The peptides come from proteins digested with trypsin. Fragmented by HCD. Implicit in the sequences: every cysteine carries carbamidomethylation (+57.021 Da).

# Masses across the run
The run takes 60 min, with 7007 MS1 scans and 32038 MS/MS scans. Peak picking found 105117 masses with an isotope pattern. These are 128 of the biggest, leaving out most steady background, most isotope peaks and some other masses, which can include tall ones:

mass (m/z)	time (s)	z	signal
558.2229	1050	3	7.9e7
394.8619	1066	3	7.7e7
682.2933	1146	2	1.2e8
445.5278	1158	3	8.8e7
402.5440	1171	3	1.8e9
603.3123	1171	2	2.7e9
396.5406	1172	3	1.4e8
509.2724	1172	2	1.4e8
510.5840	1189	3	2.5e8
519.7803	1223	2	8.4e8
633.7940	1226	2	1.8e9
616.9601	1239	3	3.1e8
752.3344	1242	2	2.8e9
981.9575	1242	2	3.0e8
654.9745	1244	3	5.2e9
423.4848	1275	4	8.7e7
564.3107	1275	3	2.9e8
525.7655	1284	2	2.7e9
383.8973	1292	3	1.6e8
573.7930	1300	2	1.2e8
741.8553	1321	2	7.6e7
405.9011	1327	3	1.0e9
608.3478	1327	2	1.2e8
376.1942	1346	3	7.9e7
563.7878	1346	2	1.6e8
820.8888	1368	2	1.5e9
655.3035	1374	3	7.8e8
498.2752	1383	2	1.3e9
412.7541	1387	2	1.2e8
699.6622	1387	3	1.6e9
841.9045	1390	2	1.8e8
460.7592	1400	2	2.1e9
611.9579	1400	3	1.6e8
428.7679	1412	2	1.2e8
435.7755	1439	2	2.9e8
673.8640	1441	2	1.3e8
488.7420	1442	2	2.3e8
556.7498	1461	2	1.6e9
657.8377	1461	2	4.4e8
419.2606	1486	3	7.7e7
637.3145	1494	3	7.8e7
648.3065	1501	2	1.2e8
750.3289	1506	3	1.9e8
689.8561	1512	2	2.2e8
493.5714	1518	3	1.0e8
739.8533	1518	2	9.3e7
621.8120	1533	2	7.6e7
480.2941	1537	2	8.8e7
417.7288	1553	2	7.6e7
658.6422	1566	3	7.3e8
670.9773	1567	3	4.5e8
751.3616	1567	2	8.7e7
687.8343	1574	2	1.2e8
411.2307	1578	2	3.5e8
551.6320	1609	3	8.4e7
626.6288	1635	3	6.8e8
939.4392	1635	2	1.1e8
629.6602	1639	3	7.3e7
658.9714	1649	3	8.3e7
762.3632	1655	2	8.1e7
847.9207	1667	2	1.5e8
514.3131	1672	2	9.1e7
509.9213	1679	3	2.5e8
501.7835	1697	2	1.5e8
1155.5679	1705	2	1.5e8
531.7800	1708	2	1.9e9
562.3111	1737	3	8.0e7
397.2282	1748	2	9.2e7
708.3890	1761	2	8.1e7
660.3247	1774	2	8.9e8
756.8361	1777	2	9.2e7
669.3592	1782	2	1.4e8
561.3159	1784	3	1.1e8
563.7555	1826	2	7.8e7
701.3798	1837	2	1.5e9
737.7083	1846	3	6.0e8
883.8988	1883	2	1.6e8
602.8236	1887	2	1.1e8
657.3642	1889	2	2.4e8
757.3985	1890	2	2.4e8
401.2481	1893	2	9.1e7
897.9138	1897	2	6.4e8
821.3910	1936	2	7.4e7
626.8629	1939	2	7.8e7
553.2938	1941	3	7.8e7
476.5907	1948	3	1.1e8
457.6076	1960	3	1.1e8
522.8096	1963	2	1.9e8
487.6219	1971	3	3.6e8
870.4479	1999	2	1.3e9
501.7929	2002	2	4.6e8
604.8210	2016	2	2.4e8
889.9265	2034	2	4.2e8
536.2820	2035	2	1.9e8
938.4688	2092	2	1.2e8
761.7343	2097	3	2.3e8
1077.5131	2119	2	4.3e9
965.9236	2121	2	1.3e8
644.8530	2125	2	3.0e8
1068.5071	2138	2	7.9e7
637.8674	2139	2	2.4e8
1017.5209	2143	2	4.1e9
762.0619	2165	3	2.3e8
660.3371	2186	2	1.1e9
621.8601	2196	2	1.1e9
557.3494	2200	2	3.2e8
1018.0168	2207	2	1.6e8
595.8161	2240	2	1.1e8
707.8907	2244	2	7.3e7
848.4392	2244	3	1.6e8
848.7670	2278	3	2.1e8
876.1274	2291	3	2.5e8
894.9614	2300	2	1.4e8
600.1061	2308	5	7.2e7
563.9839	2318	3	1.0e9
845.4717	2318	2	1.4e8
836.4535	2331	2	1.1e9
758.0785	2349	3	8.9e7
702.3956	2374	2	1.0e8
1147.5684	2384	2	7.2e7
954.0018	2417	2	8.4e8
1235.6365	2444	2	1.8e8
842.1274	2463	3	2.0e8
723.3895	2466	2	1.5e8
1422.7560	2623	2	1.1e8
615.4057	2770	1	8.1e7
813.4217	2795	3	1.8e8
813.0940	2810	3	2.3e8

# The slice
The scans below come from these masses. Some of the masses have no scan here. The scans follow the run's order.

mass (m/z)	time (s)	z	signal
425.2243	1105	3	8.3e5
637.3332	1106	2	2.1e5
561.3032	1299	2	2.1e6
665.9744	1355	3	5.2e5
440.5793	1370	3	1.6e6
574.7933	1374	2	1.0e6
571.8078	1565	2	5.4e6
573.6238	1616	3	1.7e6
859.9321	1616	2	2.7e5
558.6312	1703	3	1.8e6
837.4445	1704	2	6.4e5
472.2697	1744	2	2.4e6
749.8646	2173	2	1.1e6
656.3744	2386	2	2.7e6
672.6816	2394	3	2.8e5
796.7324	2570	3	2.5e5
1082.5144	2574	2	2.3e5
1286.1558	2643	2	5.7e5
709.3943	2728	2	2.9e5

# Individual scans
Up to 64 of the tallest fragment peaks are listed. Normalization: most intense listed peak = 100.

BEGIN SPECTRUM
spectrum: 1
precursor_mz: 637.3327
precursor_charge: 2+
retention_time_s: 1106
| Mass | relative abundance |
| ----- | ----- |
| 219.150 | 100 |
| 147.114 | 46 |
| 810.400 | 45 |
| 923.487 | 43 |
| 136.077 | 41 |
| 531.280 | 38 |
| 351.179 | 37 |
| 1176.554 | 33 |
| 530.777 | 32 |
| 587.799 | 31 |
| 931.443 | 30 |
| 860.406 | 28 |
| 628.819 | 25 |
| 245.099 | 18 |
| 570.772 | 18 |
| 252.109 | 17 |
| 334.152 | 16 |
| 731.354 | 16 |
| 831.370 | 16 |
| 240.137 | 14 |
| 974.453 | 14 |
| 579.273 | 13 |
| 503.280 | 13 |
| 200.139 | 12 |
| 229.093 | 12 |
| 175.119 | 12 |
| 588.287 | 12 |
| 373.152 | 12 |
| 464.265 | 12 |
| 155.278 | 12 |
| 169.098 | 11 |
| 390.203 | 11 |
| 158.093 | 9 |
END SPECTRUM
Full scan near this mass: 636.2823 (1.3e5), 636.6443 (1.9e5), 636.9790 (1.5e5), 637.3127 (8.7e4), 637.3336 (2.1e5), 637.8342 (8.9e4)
Plausible peptides: {"VNHINESYGIK": "high"}
Peak assignments:
  147.114 y1
  810.400 y7
  923.487 y8
  136.077 imm. Y
  531.280 y9++ iso1
  351.179 b3
  530.777 y9++
  587.799 y10++
  628.819 parent-NH3++
  252.109 int NH
  334.152 b3-NH3
  464.265 b4

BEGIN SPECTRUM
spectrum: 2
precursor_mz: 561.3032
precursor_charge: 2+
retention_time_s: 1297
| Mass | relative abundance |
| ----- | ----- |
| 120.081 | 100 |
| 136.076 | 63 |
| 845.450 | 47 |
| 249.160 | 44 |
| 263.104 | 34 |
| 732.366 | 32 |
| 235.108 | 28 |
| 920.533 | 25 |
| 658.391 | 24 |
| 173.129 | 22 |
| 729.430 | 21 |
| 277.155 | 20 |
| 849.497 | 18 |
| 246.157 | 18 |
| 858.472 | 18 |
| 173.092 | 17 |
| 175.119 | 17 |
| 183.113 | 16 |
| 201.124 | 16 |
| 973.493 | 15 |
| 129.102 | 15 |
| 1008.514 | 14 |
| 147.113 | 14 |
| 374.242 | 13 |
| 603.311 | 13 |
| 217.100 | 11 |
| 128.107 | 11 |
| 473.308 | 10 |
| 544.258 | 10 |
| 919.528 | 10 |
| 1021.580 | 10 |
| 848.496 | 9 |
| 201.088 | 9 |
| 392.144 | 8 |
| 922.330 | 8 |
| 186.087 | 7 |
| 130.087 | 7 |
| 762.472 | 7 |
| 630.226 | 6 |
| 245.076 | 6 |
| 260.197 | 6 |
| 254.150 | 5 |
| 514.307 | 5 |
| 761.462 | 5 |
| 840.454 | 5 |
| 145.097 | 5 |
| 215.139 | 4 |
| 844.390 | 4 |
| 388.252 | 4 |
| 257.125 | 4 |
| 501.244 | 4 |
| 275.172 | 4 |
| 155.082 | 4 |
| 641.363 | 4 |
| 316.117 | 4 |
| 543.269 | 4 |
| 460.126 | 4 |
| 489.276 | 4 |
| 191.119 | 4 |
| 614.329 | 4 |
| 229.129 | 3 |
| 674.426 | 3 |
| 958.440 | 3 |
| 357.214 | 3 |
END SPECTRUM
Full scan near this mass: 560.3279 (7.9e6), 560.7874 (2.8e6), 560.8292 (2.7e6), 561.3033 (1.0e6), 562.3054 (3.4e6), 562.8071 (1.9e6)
Plausible peptides: {"IYIENTNVR": "high"}
Peak assignments:
  136.076 imm. Y
  845.450 y7
  249.160 a2
  732.366 y6
  277.155 b2
  175.119 y1
  1008.514 y8
  489.276 y4
Probably co-isolated: FDEAGQVNLK, 2+, precursor 560.79. Ions: y1 147.113, y2 260.197, b2 263.104, y3 374.242, b3 392.144, y4 473.308, y6 658.391, y7 729.430, y8 858.472, y9 973.493

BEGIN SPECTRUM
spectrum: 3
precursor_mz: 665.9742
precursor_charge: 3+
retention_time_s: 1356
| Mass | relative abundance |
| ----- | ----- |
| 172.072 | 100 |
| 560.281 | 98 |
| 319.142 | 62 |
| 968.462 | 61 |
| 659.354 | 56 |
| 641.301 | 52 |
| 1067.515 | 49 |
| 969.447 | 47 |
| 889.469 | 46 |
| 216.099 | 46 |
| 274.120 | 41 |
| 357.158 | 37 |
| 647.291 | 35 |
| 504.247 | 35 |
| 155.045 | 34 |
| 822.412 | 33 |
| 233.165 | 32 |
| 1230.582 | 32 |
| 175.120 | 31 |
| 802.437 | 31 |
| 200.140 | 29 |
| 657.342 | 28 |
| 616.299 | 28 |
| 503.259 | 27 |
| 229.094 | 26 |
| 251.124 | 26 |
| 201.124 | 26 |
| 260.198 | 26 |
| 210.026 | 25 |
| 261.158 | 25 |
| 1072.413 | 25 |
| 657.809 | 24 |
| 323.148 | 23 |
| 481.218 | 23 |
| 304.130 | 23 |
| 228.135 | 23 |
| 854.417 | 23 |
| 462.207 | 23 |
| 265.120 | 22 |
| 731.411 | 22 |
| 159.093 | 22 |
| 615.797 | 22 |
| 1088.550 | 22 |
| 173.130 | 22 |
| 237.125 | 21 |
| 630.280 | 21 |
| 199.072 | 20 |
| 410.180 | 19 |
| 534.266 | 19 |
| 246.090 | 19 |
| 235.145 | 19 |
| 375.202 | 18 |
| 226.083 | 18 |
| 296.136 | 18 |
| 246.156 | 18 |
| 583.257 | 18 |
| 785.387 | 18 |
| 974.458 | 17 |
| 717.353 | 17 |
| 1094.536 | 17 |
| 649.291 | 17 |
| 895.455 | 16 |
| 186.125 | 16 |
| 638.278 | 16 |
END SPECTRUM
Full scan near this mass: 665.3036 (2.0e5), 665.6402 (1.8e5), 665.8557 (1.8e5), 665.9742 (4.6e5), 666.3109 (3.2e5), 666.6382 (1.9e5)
Plausible peptides: {"GNFMNTTYVNNVHENNK": "high"}
Peak assignments:
  172.072 b2
  319.142 b3
  968.462 y8
  641.301 y5
  1067.515 y9
  504.247 y4
  155.045 b2-NH3
  1230.582 y10
  616.299 y10++ iso1
  261.158 y2
  657.809 y11-NH3++
  854.417 y7
  615.797 y10++
  534.266 y9++
  375.202 y3

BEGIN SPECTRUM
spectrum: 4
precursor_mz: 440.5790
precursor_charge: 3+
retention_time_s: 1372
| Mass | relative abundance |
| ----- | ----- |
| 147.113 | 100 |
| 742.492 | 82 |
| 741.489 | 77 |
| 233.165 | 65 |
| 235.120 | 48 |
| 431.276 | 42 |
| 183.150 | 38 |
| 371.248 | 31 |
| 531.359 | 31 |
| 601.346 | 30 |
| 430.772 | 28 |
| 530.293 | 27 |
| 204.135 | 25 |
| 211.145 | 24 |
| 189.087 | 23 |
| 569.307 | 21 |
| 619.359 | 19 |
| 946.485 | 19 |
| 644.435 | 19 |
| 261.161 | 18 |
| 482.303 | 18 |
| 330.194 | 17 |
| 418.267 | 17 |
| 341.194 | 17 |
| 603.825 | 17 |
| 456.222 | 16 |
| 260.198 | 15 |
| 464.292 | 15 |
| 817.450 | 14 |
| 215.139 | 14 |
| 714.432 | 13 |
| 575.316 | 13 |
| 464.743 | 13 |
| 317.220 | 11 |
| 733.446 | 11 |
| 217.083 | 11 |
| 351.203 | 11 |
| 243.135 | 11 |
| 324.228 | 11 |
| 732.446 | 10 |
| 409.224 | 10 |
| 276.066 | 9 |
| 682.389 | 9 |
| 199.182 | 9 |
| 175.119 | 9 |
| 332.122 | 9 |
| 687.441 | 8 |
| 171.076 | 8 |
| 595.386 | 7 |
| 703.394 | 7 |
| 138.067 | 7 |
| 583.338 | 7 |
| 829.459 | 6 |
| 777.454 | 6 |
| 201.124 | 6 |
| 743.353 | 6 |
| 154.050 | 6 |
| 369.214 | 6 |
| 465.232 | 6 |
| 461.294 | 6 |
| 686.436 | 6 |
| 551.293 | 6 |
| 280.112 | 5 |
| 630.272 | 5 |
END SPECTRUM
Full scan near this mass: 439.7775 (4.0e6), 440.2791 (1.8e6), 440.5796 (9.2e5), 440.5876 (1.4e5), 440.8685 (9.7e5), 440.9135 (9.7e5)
Plausible peptides: {"IFLENKEEIGK": "high"}
Peak assignments:
  147.113 y1
  233.165 a2
  530.293 y9++
  204.135 y2
  946.485 y8
  261.161 b2
  603.825 y10++
  817.450 y7
  464.743 y8-H2O++
  317.220 y3
  409.224 y7++
  703.394 y6
  465.232 y8-NH3++
Probably co-isolated: HPIISALK, 2+, precursor 439.78. Ions: b2 235.120, y2 260.198, y4 418.267, b6 619.359, y6 644.435, b7 732.446, y7 741.489

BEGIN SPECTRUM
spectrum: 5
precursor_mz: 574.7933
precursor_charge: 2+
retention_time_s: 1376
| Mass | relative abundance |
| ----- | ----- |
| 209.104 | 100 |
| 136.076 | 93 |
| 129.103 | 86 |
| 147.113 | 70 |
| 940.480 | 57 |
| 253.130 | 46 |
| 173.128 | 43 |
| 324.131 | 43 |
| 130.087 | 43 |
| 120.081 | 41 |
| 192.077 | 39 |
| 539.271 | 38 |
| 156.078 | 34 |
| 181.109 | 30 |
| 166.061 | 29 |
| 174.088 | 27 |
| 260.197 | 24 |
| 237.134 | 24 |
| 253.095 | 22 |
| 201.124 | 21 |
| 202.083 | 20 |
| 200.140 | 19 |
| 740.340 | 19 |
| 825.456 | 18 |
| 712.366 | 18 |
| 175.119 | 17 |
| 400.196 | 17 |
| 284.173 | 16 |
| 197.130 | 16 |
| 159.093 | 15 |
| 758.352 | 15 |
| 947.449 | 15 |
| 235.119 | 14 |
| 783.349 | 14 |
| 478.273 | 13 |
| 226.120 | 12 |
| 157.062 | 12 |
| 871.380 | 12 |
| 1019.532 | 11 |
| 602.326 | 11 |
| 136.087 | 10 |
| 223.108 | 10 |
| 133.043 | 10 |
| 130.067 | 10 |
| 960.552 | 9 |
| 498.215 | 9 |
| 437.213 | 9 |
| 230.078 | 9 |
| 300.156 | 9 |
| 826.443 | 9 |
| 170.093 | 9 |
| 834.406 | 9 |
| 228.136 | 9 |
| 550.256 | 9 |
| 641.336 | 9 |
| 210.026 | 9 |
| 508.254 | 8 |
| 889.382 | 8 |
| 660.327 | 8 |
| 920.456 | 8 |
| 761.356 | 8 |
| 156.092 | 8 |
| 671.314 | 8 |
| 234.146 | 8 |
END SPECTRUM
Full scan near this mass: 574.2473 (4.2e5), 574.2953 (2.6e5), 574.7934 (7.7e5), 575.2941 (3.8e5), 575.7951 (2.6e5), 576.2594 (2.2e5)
Plausible peptides: {"AHDIAYSMIK": "high"}
Peak assignments:
  209.104 b2
  136.076 imm. Y
  129.103 y1-H2O
  147.113 y1
  940.480 y8
  324.131 b3
  130.087 y1-NH3
  539.271 y9++
  181.109 a2
  260.197 y2
  253.095 int HD
  740.340 b7-H2O
  825.456 y7
  712.366 y6
  758.352 b7
  478.273 y4
  871.380 b8-H2O
  437.213 b4
  300.156 int DIA
  641.336 y5
  508.254 b5
  889.382 b8
  671.314 b6

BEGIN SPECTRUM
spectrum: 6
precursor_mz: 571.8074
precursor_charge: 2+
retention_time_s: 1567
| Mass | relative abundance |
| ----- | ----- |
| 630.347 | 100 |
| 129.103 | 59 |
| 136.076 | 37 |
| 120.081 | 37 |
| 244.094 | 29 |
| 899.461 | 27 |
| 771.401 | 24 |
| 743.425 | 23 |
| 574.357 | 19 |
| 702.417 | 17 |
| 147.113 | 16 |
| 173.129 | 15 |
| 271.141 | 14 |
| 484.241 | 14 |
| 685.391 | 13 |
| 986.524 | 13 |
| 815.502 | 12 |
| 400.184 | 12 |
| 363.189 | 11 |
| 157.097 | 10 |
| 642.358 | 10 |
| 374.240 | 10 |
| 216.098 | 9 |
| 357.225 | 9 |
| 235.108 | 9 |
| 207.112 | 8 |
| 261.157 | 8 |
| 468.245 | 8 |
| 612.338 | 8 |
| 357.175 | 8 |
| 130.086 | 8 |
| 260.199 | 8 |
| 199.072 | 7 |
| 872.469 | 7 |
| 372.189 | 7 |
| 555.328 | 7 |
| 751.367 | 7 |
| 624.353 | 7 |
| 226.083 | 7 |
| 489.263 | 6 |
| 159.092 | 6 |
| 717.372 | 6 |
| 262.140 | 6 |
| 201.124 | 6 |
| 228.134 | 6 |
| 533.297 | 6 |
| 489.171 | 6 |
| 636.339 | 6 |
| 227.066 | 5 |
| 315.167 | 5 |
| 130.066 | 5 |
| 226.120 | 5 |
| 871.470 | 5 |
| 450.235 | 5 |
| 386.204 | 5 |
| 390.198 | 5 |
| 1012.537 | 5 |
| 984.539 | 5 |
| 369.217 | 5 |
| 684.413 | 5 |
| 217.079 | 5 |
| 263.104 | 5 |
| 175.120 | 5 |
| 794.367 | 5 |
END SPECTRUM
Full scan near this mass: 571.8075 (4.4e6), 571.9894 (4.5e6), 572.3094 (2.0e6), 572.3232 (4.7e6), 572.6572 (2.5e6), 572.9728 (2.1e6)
Plausible peptides: {"GVNEIPGLTDK": "high"}
Peak assignments:
  630.347 y6
  129.103 a2
  743.425 y7
  147.113 y1
  271.141 b3
  484.241 int PGLTD
  986.524 y9
  400.184 b4
  363.189 y3
  157.097 b2
  612.338 y6-H2O
  357.175 int NEI
  130.086 y1-NH3
  872.469 y8
  372.189 a4
  262.140 y2
  533.297 y5
  369.217 int PGLT
Probably co-isolated: SLRPTSEQLQSLNLK, 3+, precursor 571.99. Ions: b2 201.124, y2 260.199, b3 357.225, y3 374.240, b5 555.328, y5 574.357, b6 642.358, y6 702.417, b7 771.401, y7 815.502, b8 899.461

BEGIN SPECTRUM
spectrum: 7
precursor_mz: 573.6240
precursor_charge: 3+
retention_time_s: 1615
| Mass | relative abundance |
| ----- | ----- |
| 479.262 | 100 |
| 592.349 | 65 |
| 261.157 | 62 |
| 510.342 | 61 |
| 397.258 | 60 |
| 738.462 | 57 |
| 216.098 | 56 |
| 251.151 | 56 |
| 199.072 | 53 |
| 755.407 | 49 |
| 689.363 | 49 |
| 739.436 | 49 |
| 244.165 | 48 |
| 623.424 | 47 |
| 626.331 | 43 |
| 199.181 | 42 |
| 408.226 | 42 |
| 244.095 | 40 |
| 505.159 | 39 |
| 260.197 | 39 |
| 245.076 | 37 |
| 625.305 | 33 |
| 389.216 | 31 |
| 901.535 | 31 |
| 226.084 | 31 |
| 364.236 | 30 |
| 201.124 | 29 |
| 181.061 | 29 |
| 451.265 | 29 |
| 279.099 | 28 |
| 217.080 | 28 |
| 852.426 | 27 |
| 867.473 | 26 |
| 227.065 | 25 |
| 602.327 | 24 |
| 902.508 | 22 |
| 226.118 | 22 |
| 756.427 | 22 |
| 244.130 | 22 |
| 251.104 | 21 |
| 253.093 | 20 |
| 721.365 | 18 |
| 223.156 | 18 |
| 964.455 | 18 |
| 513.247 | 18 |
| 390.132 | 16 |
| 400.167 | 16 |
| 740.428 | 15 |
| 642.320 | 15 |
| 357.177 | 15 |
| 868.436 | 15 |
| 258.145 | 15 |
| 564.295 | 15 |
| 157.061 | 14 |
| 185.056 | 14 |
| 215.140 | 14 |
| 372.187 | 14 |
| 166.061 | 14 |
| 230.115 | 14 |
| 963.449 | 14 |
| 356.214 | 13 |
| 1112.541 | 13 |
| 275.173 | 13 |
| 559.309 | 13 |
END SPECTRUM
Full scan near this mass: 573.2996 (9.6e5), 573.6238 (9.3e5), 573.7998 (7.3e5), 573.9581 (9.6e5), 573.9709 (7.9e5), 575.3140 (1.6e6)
Plausible peptides: {"NELIHNNEYLAFNK": "high"}
Peak assignments:
  479.262 y4
  592.349 y5
  261.157 y2
  216.098 a2
  755.407 y6
  408.226 y3
  244.095 b2
  625.305 y10++
  226.084 b2-H2O
  364.236 int LIH
  227.065 b2-NH3
  244.130 y2-NH3
  721.365 b6
  964.455 b8
  357.177 b3
  1112.541 y9
Probably co-isolated: IIDHFLQYSNVNQK, 3+, precursor 573.64. Ions: y2 275.173, y3 389.216, y5 602.327, b5 626.331, y6 689.363, y7 852.426, b7 867.473

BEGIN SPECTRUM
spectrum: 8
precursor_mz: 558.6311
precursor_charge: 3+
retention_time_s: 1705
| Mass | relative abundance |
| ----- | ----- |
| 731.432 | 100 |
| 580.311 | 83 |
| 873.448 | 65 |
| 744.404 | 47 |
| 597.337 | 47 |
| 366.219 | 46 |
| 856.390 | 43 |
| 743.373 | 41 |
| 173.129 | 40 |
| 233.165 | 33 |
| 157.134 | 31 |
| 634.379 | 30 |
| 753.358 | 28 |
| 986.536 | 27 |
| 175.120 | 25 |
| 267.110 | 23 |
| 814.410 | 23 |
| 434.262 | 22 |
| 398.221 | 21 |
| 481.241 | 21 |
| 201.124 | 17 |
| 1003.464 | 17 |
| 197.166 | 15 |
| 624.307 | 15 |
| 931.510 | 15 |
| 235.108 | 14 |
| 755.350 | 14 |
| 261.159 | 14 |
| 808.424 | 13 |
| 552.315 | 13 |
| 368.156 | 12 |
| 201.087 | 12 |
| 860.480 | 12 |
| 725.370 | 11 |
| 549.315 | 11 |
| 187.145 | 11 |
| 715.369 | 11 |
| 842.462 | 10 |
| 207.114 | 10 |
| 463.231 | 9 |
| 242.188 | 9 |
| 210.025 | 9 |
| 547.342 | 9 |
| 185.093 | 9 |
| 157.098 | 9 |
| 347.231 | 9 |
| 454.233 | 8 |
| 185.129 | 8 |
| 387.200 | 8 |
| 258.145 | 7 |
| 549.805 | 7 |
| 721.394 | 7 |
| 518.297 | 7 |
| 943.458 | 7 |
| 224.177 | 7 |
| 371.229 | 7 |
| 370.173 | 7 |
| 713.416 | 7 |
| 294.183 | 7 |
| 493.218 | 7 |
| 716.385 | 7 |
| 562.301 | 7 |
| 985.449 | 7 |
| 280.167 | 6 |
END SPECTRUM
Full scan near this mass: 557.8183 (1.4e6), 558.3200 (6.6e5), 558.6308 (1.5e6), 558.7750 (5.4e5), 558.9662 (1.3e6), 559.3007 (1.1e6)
Plausible peptides: {"HETLVYAEPSISSLK": "high"}
Peak assignments:
  731.432 y7
  580.311 b5
  366.219 y7++
  743.373 b6
  173.129 int SI-CO
  634.379 y6
  267.110 b2
  814.410 b7
  434.262 y4
  481.241 b4
  201.124 int SI
  931.510 y9
  235.108 int YA
  552.315 a5
  368.156 b3
  201.087 int AE
  860.480 y8
  725.370 b6-H2O
  842.462 y8-H2O
  207.114 int YA-CO
  463.231 b4-H2O
  547.342 y5
  185.093 int PS
  157.098 int PS-CO
  347.231 y3
  943.458 b8
  713.416 y7-H2O
  562.301 b5-H2O
Probably co-isolated: KIEFPLPDR, 2+, precursor 557.82. Ions: y1 175.120, b2 242.188, b3 371.229, y3 387.200, b4 518.297, y5 597.337, y6 744.404, y7 873.448, y8 986.536

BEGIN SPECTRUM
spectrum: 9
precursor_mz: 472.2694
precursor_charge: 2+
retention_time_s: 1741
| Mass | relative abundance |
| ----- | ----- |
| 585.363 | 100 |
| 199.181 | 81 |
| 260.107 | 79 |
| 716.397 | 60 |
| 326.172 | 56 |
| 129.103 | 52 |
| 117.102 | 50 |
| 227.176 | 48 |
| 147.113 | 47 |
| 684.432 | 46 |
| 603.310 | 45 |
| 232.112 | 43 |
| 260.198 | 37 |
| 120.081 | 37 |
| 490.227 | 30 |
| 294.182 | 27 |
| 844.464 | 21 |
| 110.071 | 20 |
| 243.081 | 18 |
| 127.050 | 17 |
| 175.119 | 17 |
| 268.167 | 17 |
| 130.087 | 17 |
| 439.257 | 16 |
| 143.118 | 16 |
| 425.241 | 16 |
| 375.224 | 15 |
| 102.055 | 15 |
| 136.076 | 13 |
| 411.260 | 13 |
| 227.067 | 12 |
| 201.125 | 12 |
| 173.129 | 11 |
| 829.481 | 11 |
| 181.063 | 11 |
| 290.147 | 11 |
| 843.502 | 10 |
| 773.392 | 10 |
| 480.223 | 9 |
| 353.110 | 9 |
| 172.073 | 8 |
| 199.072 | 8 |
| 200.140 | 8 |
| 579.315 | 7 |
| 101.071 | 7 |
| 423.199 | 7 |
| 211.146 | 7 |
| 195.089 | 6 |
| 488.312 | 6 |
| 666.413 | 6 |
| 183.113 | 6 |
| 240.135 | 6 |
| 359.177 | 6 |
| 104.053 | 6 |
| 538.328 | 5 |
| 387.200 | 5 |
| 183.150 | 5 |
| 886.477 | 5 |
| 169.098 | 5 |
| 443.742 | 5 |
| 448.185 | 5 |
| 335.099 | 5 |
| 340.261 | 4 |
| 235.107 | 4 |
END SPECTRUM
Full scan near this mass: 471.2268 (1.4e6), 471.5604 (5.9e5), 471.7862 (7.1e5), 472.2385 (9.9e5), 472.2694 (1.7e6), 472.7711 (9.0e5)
Plausible peptides: {"VCVPLDIK": "high"}
Peak assignments:
  585.363 y5
  260.107 b2
  326.172 int PLD
  129.103 y1-H2O
  147.113 y1
  684.432 y6
  232.112 a2
  260.198 y2
  844.464 y7
  130.087 y1-NH3
  439.257 int PLDI
  425.241 int VPLD
  375.224 y3
  488.312 y4
  359.177 b3

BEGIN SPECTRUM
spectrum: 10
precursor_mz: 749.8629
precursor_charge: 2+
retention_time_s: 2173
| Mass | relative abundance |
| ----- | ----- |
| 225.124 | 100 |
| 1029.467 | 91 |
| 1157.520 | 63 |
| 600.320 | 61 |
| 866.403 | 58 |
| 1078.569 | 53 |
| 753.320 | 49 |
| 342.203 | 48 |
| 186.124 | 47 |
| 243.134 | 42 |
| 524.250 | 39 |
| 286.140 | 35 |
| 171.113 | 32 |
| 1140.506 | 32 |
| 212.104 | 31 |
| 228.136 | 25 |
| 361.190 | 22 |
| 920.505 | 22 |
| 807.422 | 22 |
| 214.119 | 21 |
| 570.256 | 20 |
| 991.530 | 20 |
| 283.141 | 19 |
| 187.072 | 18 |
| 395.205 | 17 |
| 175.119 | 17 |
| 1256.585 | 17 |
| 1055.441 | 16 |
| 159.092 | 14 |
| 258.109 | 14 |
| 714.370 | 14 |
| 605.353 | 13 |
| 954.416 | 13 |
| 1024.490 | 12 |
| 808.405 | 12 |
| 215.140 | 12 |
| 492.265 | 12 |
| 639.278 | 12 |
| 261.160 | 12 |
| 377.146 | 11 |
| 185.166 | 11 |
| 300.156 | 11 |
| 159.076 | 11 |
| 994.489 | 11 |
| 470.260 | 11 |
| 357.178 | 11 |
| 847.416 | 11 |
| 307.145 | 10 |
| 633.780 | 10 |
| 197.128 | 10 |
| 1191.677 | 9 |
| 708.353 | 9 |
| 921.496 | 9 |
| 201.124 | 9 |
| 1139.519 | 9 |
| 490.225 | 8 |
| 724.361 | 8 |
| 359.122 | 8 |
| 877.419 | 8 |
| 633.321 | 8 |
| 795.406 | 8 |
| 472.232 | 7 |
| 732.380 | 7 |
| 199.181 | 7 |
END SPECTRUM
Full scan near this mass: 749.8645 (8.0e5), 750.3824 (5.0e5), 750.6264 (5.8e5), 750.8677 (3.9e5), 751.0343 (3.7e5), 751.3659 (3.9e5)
Plausible peptides: {"[Acetyl]-SIVQYINDEGYR": "high"}
Peak assignments:
  225.124 b2-H2O
  1029.467 y8
  1157.520 y9
  866.403 y7
  753.320 y6
  342.203 b3
  243.134 b2
  524.250 y4
  1140.506 y9-NH3
  228.136 int VQ
  570.256 y9-H2O++
  187.072 int EG
  395.205 y3
  175.119 y1
  1256.585 y10
  215.140 a2
  639.278 y5
  159.076 int EG-CO
  470.260 b4
  1139.519 y9-H2O
  359.122 int NDE
  633.321 b5

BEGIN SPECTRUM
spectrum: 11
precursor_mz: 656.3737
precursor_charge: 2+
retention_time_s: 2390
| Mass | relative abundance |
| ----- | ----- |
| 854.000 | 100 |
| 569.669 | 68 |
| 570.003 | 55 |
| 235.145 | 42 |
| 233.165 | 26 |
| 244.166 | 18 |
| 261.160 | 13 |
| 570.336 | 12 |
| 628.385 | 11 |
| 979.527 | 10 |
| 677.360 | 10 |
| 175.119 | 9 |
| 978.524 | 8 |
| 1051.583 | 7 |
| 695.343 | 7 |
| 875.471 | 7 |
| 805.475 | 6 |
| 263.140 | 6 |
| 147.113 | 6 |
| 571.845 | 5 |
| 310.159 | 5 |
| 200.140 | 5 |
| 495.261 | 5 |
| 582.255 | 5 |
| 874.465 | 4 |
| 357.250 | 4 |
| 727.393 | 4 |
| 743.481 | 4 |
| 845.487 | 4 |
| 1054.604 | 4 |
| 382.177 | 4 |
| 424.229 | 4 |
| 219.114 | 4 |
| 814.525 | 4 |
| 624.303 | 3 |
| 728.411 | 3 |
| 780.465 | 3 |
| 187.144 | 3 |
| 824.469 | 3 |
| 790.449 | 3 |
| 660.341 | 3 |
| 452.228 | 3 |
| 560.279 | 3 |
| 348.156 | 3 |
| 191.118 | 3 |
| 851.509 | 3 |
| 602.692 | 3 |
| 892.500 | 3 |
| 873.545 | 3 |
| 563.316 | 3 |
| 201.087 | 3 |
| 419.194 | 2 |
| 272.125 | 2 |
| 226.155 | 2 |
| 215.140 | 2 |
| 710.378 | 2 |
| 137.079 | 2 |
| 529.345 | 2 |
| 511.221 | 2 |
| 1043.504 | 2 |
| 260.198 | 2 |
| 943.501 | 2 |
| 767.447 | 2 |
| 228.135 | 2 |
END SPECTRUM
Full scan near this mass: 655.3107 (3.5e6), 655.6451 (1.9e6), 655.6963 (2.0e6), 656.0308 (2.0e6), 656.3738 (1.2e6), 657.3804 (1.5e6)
Plausible peptides: {"IFAEAFYIIPK": "fairly high"}
Peak assignments:
  233.165 a2
  244.166 y2
  261.160 b2
  1051.583 y9
  147.113 y1
  357.250 y3
  780.465 y6
  851.509 y7
  226.155 y2-H2O
Probably co-isolated: KIEIENFISTINSTISR, 3+, precursor 655.70. Ions: y1 175.119, y5 563.316, y6 677.360, y7 790.449, b7 874.465, y9 978.524

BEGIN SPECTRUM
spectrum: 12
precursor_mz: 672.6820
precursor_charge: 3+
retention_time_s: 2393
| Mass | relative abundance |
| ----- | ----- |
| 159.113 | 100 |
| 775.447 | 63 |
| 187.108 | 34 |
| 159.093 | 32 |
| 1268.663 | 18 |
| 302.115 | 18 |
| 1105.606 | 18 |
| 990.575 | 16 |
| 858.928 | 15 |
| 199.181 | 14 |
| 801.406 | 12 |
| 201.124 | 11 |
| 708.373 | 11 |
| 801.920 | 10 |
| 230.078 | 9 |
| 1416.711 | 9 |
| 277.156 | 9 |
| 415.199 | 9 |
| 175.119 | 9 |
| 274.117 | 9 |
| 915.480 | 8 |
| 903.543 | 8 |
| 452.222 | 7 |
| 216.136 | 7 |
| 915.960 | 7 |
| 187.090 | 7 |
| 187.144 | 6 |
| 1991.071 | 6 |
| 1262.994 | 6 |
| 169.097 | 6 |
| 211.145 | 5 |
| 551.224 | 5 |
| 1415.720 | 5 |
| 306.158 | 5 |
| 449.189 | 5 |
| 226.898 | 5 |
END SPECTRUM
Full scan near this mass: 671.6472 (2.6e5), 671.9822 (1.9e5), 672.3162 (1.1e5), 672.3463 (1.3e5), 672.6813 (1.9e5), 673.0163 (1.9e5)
Plausible peptides: {"SVIDWFYDSKPLLYNR": "high"}
Peak assignments:
  159.113 a2
  775.447 y6
  187.108 b2
  159.093 imm. W
  1268.663 y10
  302.115 int DW
  1105.606 y9
  990.575 y8
  858.928 y13++
  801.406 y12++
  708.373 y11++
  277.156 int LY
  415.199 int IDW
  175.119 y1
  274.117 int DW-CO
  915.480 y14++
  903.543 y7
  452.222 y3
  216.136 int SK
  169.097 b2-H2O
  211.145 int PL
  1415.720 y11

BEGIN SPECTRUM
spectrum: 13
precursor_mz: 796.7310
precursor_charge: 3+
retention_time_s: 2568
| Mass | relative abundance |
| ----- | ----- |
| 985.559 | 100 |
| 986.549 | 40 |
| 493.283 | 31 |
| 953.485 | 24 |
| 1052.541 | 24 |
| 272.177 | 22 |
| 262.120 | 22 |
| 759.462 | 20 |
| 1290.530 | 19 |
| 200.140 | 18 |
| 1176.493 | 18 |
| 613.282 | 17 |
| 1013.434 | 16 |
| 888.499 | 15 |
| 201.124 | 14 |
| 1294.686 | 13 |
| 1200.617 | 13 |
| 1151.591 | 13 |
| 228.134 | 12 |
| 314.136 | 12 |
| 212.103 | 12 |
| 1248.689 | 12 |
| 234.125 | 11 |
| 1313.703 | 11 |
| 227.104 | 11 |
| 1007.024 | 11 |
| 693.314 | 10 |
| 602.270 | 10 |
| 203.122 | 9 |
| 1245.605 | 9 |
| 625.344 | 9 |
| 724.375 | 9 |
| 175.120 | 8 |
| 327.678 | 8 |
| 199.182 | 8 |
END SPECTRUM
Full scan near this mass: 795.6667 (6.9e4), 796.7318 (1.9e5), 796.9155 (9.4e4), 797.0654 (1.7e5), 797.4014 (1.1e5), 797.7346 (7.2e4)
Plausible peptides: {"WIGSHESDTYNLPESLADLLK": "fairly high"}
Peak assignments:
  985.559 y9
  493.283 y9++
  272.177 a2
  759.462 y7
  1290.530 b11
  200.140 int NL-CO
  1176.493 b10
  613.282 int PESLAD
  1013.434 b9
  888.499 y8
  201.124 int SL
  228.134 int NL
  314.136 int PES
  227.104 int PE
  693.314 b12-H2O++

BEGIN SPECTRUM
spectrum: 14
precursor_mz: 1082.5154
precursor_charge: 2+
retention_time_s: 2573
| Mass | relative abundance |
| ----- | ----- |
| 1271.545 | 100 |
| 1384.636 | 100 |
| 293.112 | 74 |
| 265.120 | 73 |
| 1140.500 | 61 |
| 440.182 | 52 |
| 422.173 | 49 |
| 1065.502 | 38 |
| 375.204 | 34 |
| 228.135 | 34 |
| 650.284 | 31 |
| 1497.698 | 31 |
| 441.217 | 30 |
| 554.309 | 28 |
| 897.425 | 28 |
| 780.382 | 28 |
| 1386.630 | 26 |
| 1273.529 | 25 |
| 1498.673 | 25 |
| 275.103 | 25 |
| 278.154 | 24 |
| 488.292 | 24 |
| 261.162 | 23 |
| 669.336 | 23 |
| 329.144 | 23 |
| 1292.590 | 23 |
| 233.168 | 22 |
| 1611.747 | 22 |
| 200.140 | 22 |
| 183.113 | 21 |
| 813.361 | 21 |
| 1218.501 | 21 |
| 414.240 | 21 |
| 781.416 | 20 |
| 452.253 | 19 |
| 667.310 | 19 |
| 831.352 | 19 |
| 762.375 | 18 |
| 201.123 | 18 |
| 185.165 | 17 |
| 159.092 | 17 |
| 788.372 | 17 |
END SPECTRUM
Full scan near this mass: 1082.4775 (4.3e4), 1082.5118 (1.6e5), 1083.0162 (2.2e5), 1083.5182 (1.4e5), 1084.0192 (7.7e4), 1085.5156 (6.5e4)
Plausible peptides: {"EYFLNIIMNENNDLYMK": "high"}
Peak assignments:
  1271.545 y10
  1384.636 y11
  293.112 b2
  265.120 a2
  1140.500 y9
  440.182 b3
  422.173 b3-H2O
  375.204 int FLN
  228.135 int LN
  650.284 b5-NH3
  1497.698 y12
  441.217 y3
  554.309 y4
  897.425 y7
  780.382 b6
  275.103 b2-H2O
  278.154 y2
  261.162 int FL
  669.336 y5
  1611.747 y13
  200.140 int LN-CO
  667.310 b5
  762.375 b6-H2O

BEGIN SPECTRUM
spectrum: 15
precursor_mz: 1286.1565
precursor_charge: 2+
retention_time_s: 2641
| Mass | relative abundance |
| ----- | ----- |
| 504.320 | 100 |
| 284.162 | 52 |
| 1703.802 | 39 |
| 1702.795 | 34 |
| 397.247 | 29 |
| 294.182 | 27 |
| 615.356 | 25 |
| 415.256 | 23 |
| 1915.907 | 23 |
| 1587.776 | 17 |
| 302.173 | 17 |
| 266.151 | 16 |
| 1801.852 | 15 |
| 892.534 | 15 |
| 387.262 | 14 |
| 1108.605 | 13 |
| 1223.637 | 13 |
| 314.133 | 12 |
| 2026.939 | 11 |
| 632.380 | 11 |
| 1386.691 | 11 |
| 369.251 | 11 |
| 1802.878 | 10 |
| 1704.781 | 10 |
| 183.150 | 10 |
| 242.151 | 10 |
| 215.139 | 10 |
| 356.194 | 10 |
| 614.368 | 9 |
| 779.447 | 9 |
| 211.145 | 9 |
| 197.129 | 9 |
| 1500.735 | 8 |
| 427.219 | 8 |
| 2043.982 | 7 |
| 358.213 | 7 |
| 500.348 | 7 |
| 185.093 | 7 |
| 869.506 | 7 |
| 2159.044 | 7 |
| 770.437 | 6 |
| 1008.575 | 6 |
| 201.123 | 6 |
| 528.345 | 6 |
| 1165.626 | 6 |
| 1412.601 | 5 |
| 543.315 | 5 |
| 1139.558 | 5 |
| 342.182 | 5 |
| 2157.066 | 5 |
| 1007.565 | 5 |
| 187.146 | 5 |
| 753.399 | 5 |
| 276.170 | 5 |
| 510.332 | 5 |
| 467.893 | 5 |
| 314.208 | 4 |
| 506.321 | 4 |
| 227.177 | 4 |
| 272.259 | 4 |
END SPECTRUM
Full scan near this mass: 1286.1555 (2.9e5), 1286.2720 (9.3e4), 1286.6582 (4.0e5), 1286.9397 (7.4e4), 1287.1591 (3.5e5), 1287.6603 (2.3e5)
Plausible peptides: {"ITSILQNVDSNYDTDLFQPIFK": "high"}
Peak assignments:
  504.320 y4
  284.162 b3-H2O
  1703.802 y14 iso1
  1702.795 y14
  397.247 b4-H2O
  294.182 y2
  615.356 y5-NH3
  415.256 b4
  1915.907 y16
  1587.776 y13
  302.173 b3
  1801.852 y15
  892.534 y7
  387.262 a4
  1108.605 y9
  1223.637 y10
  2026.939 y17-NH3
  632.380 y5
  1386.691 y11
  183.150 int PI-CO
  242.151 int LQ
  215.139 b2
  356.194 int LQN
  779.447 y6
  211.145 int PI
  197.129 b2-H2O
  1500.735 y12
  2043.982 y17
  358.213 int PIF
  500.348 a5
  869.506 b8
  770.437 b7
  1008.575 y8 iso1
  201.123 int SI
  528.345 b5
  2157.066 y18
  1007.565 y8
  187.146 a2
  276.170 y2-H2O
  510.332 b5-H2O
  314.208 int SIL
  227.177 int IL

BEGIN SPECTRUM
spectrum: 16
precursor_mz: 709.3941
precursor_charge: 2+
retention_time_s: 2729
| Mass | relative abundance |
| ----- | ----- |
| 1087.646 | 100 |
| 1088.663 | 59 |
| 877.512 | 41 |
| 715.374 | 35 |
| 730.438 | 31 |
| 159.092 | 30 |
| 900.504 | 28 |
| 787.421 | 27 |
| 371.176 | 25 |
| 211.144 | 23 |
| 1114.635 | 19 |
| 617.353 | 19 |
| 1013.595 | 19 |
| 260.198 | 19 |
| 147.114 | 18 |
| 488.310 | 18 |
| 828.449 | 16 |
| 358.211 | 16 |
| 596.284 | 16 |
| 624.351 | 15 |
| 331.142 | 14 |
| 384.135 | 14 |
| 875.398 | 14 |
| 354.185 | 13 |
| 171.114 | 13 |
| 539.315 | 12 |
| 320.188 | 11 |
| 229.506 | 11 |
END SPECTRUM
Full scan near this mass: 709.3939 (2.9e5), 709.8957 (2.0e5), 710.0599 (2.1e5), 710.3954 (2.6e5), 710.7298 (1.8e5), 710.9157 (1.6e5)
Plausible peptides: {"GICPLFLEDILK": "high"}
Peak assignments:
  1087.646 y9
  877.512 y7
  715.374 int PLFLED
  730.438 y6
  371.176 int ICP
  211.144 int PL
  617.353 y5
  260.198 y2
  147.114 y1
  488.310 y4
  331.142 b3
  171.114 b2
Probably co-isolated: VGLSGMAIADVTLLSGFHALR, 3+, precursor 710.06. Ions: y7 787.421, y8 900.504, y9 1013.595, y10 1114.635

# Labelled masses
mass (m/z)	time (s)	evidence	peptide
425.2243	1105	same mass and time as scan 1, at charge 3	VNHINESYGIK
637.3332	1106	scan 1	VNHINESYGIK
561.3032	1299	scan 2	IYIENTNVR
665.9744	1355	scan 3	GNFMNTTYVNNVHENNK
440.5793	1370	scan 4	IFLENKEEIGK
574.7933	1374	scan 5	AHDIAYSMIK
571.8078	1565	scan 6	GVNEIPGLTDK
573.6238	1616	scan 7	NELIHNNEYLAFNK
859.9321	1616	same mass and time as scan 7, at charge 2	NELIHNNEYLAFNK
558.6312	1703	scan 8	HETLVYAEPSISSLK
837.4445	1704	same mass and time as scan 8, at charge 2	HETLVYAEPSISSLK
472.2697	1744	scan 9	VCVPLDIK
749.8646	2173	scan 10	[Acetyl]-SIVQYINDEGYR
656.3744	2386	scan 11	IFAEAFYIIPK
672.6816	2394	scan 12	SVIDWFYDSKPLLYNR
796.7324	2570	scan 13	WIGSHESDTYNLPESLADLLK
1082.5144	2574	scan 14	EYFLNIIMNENNDLYMK
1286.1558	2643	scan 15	ITSILQNVDSNYDTDLFQPIFK
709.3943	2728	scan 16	GICPLFLEDILK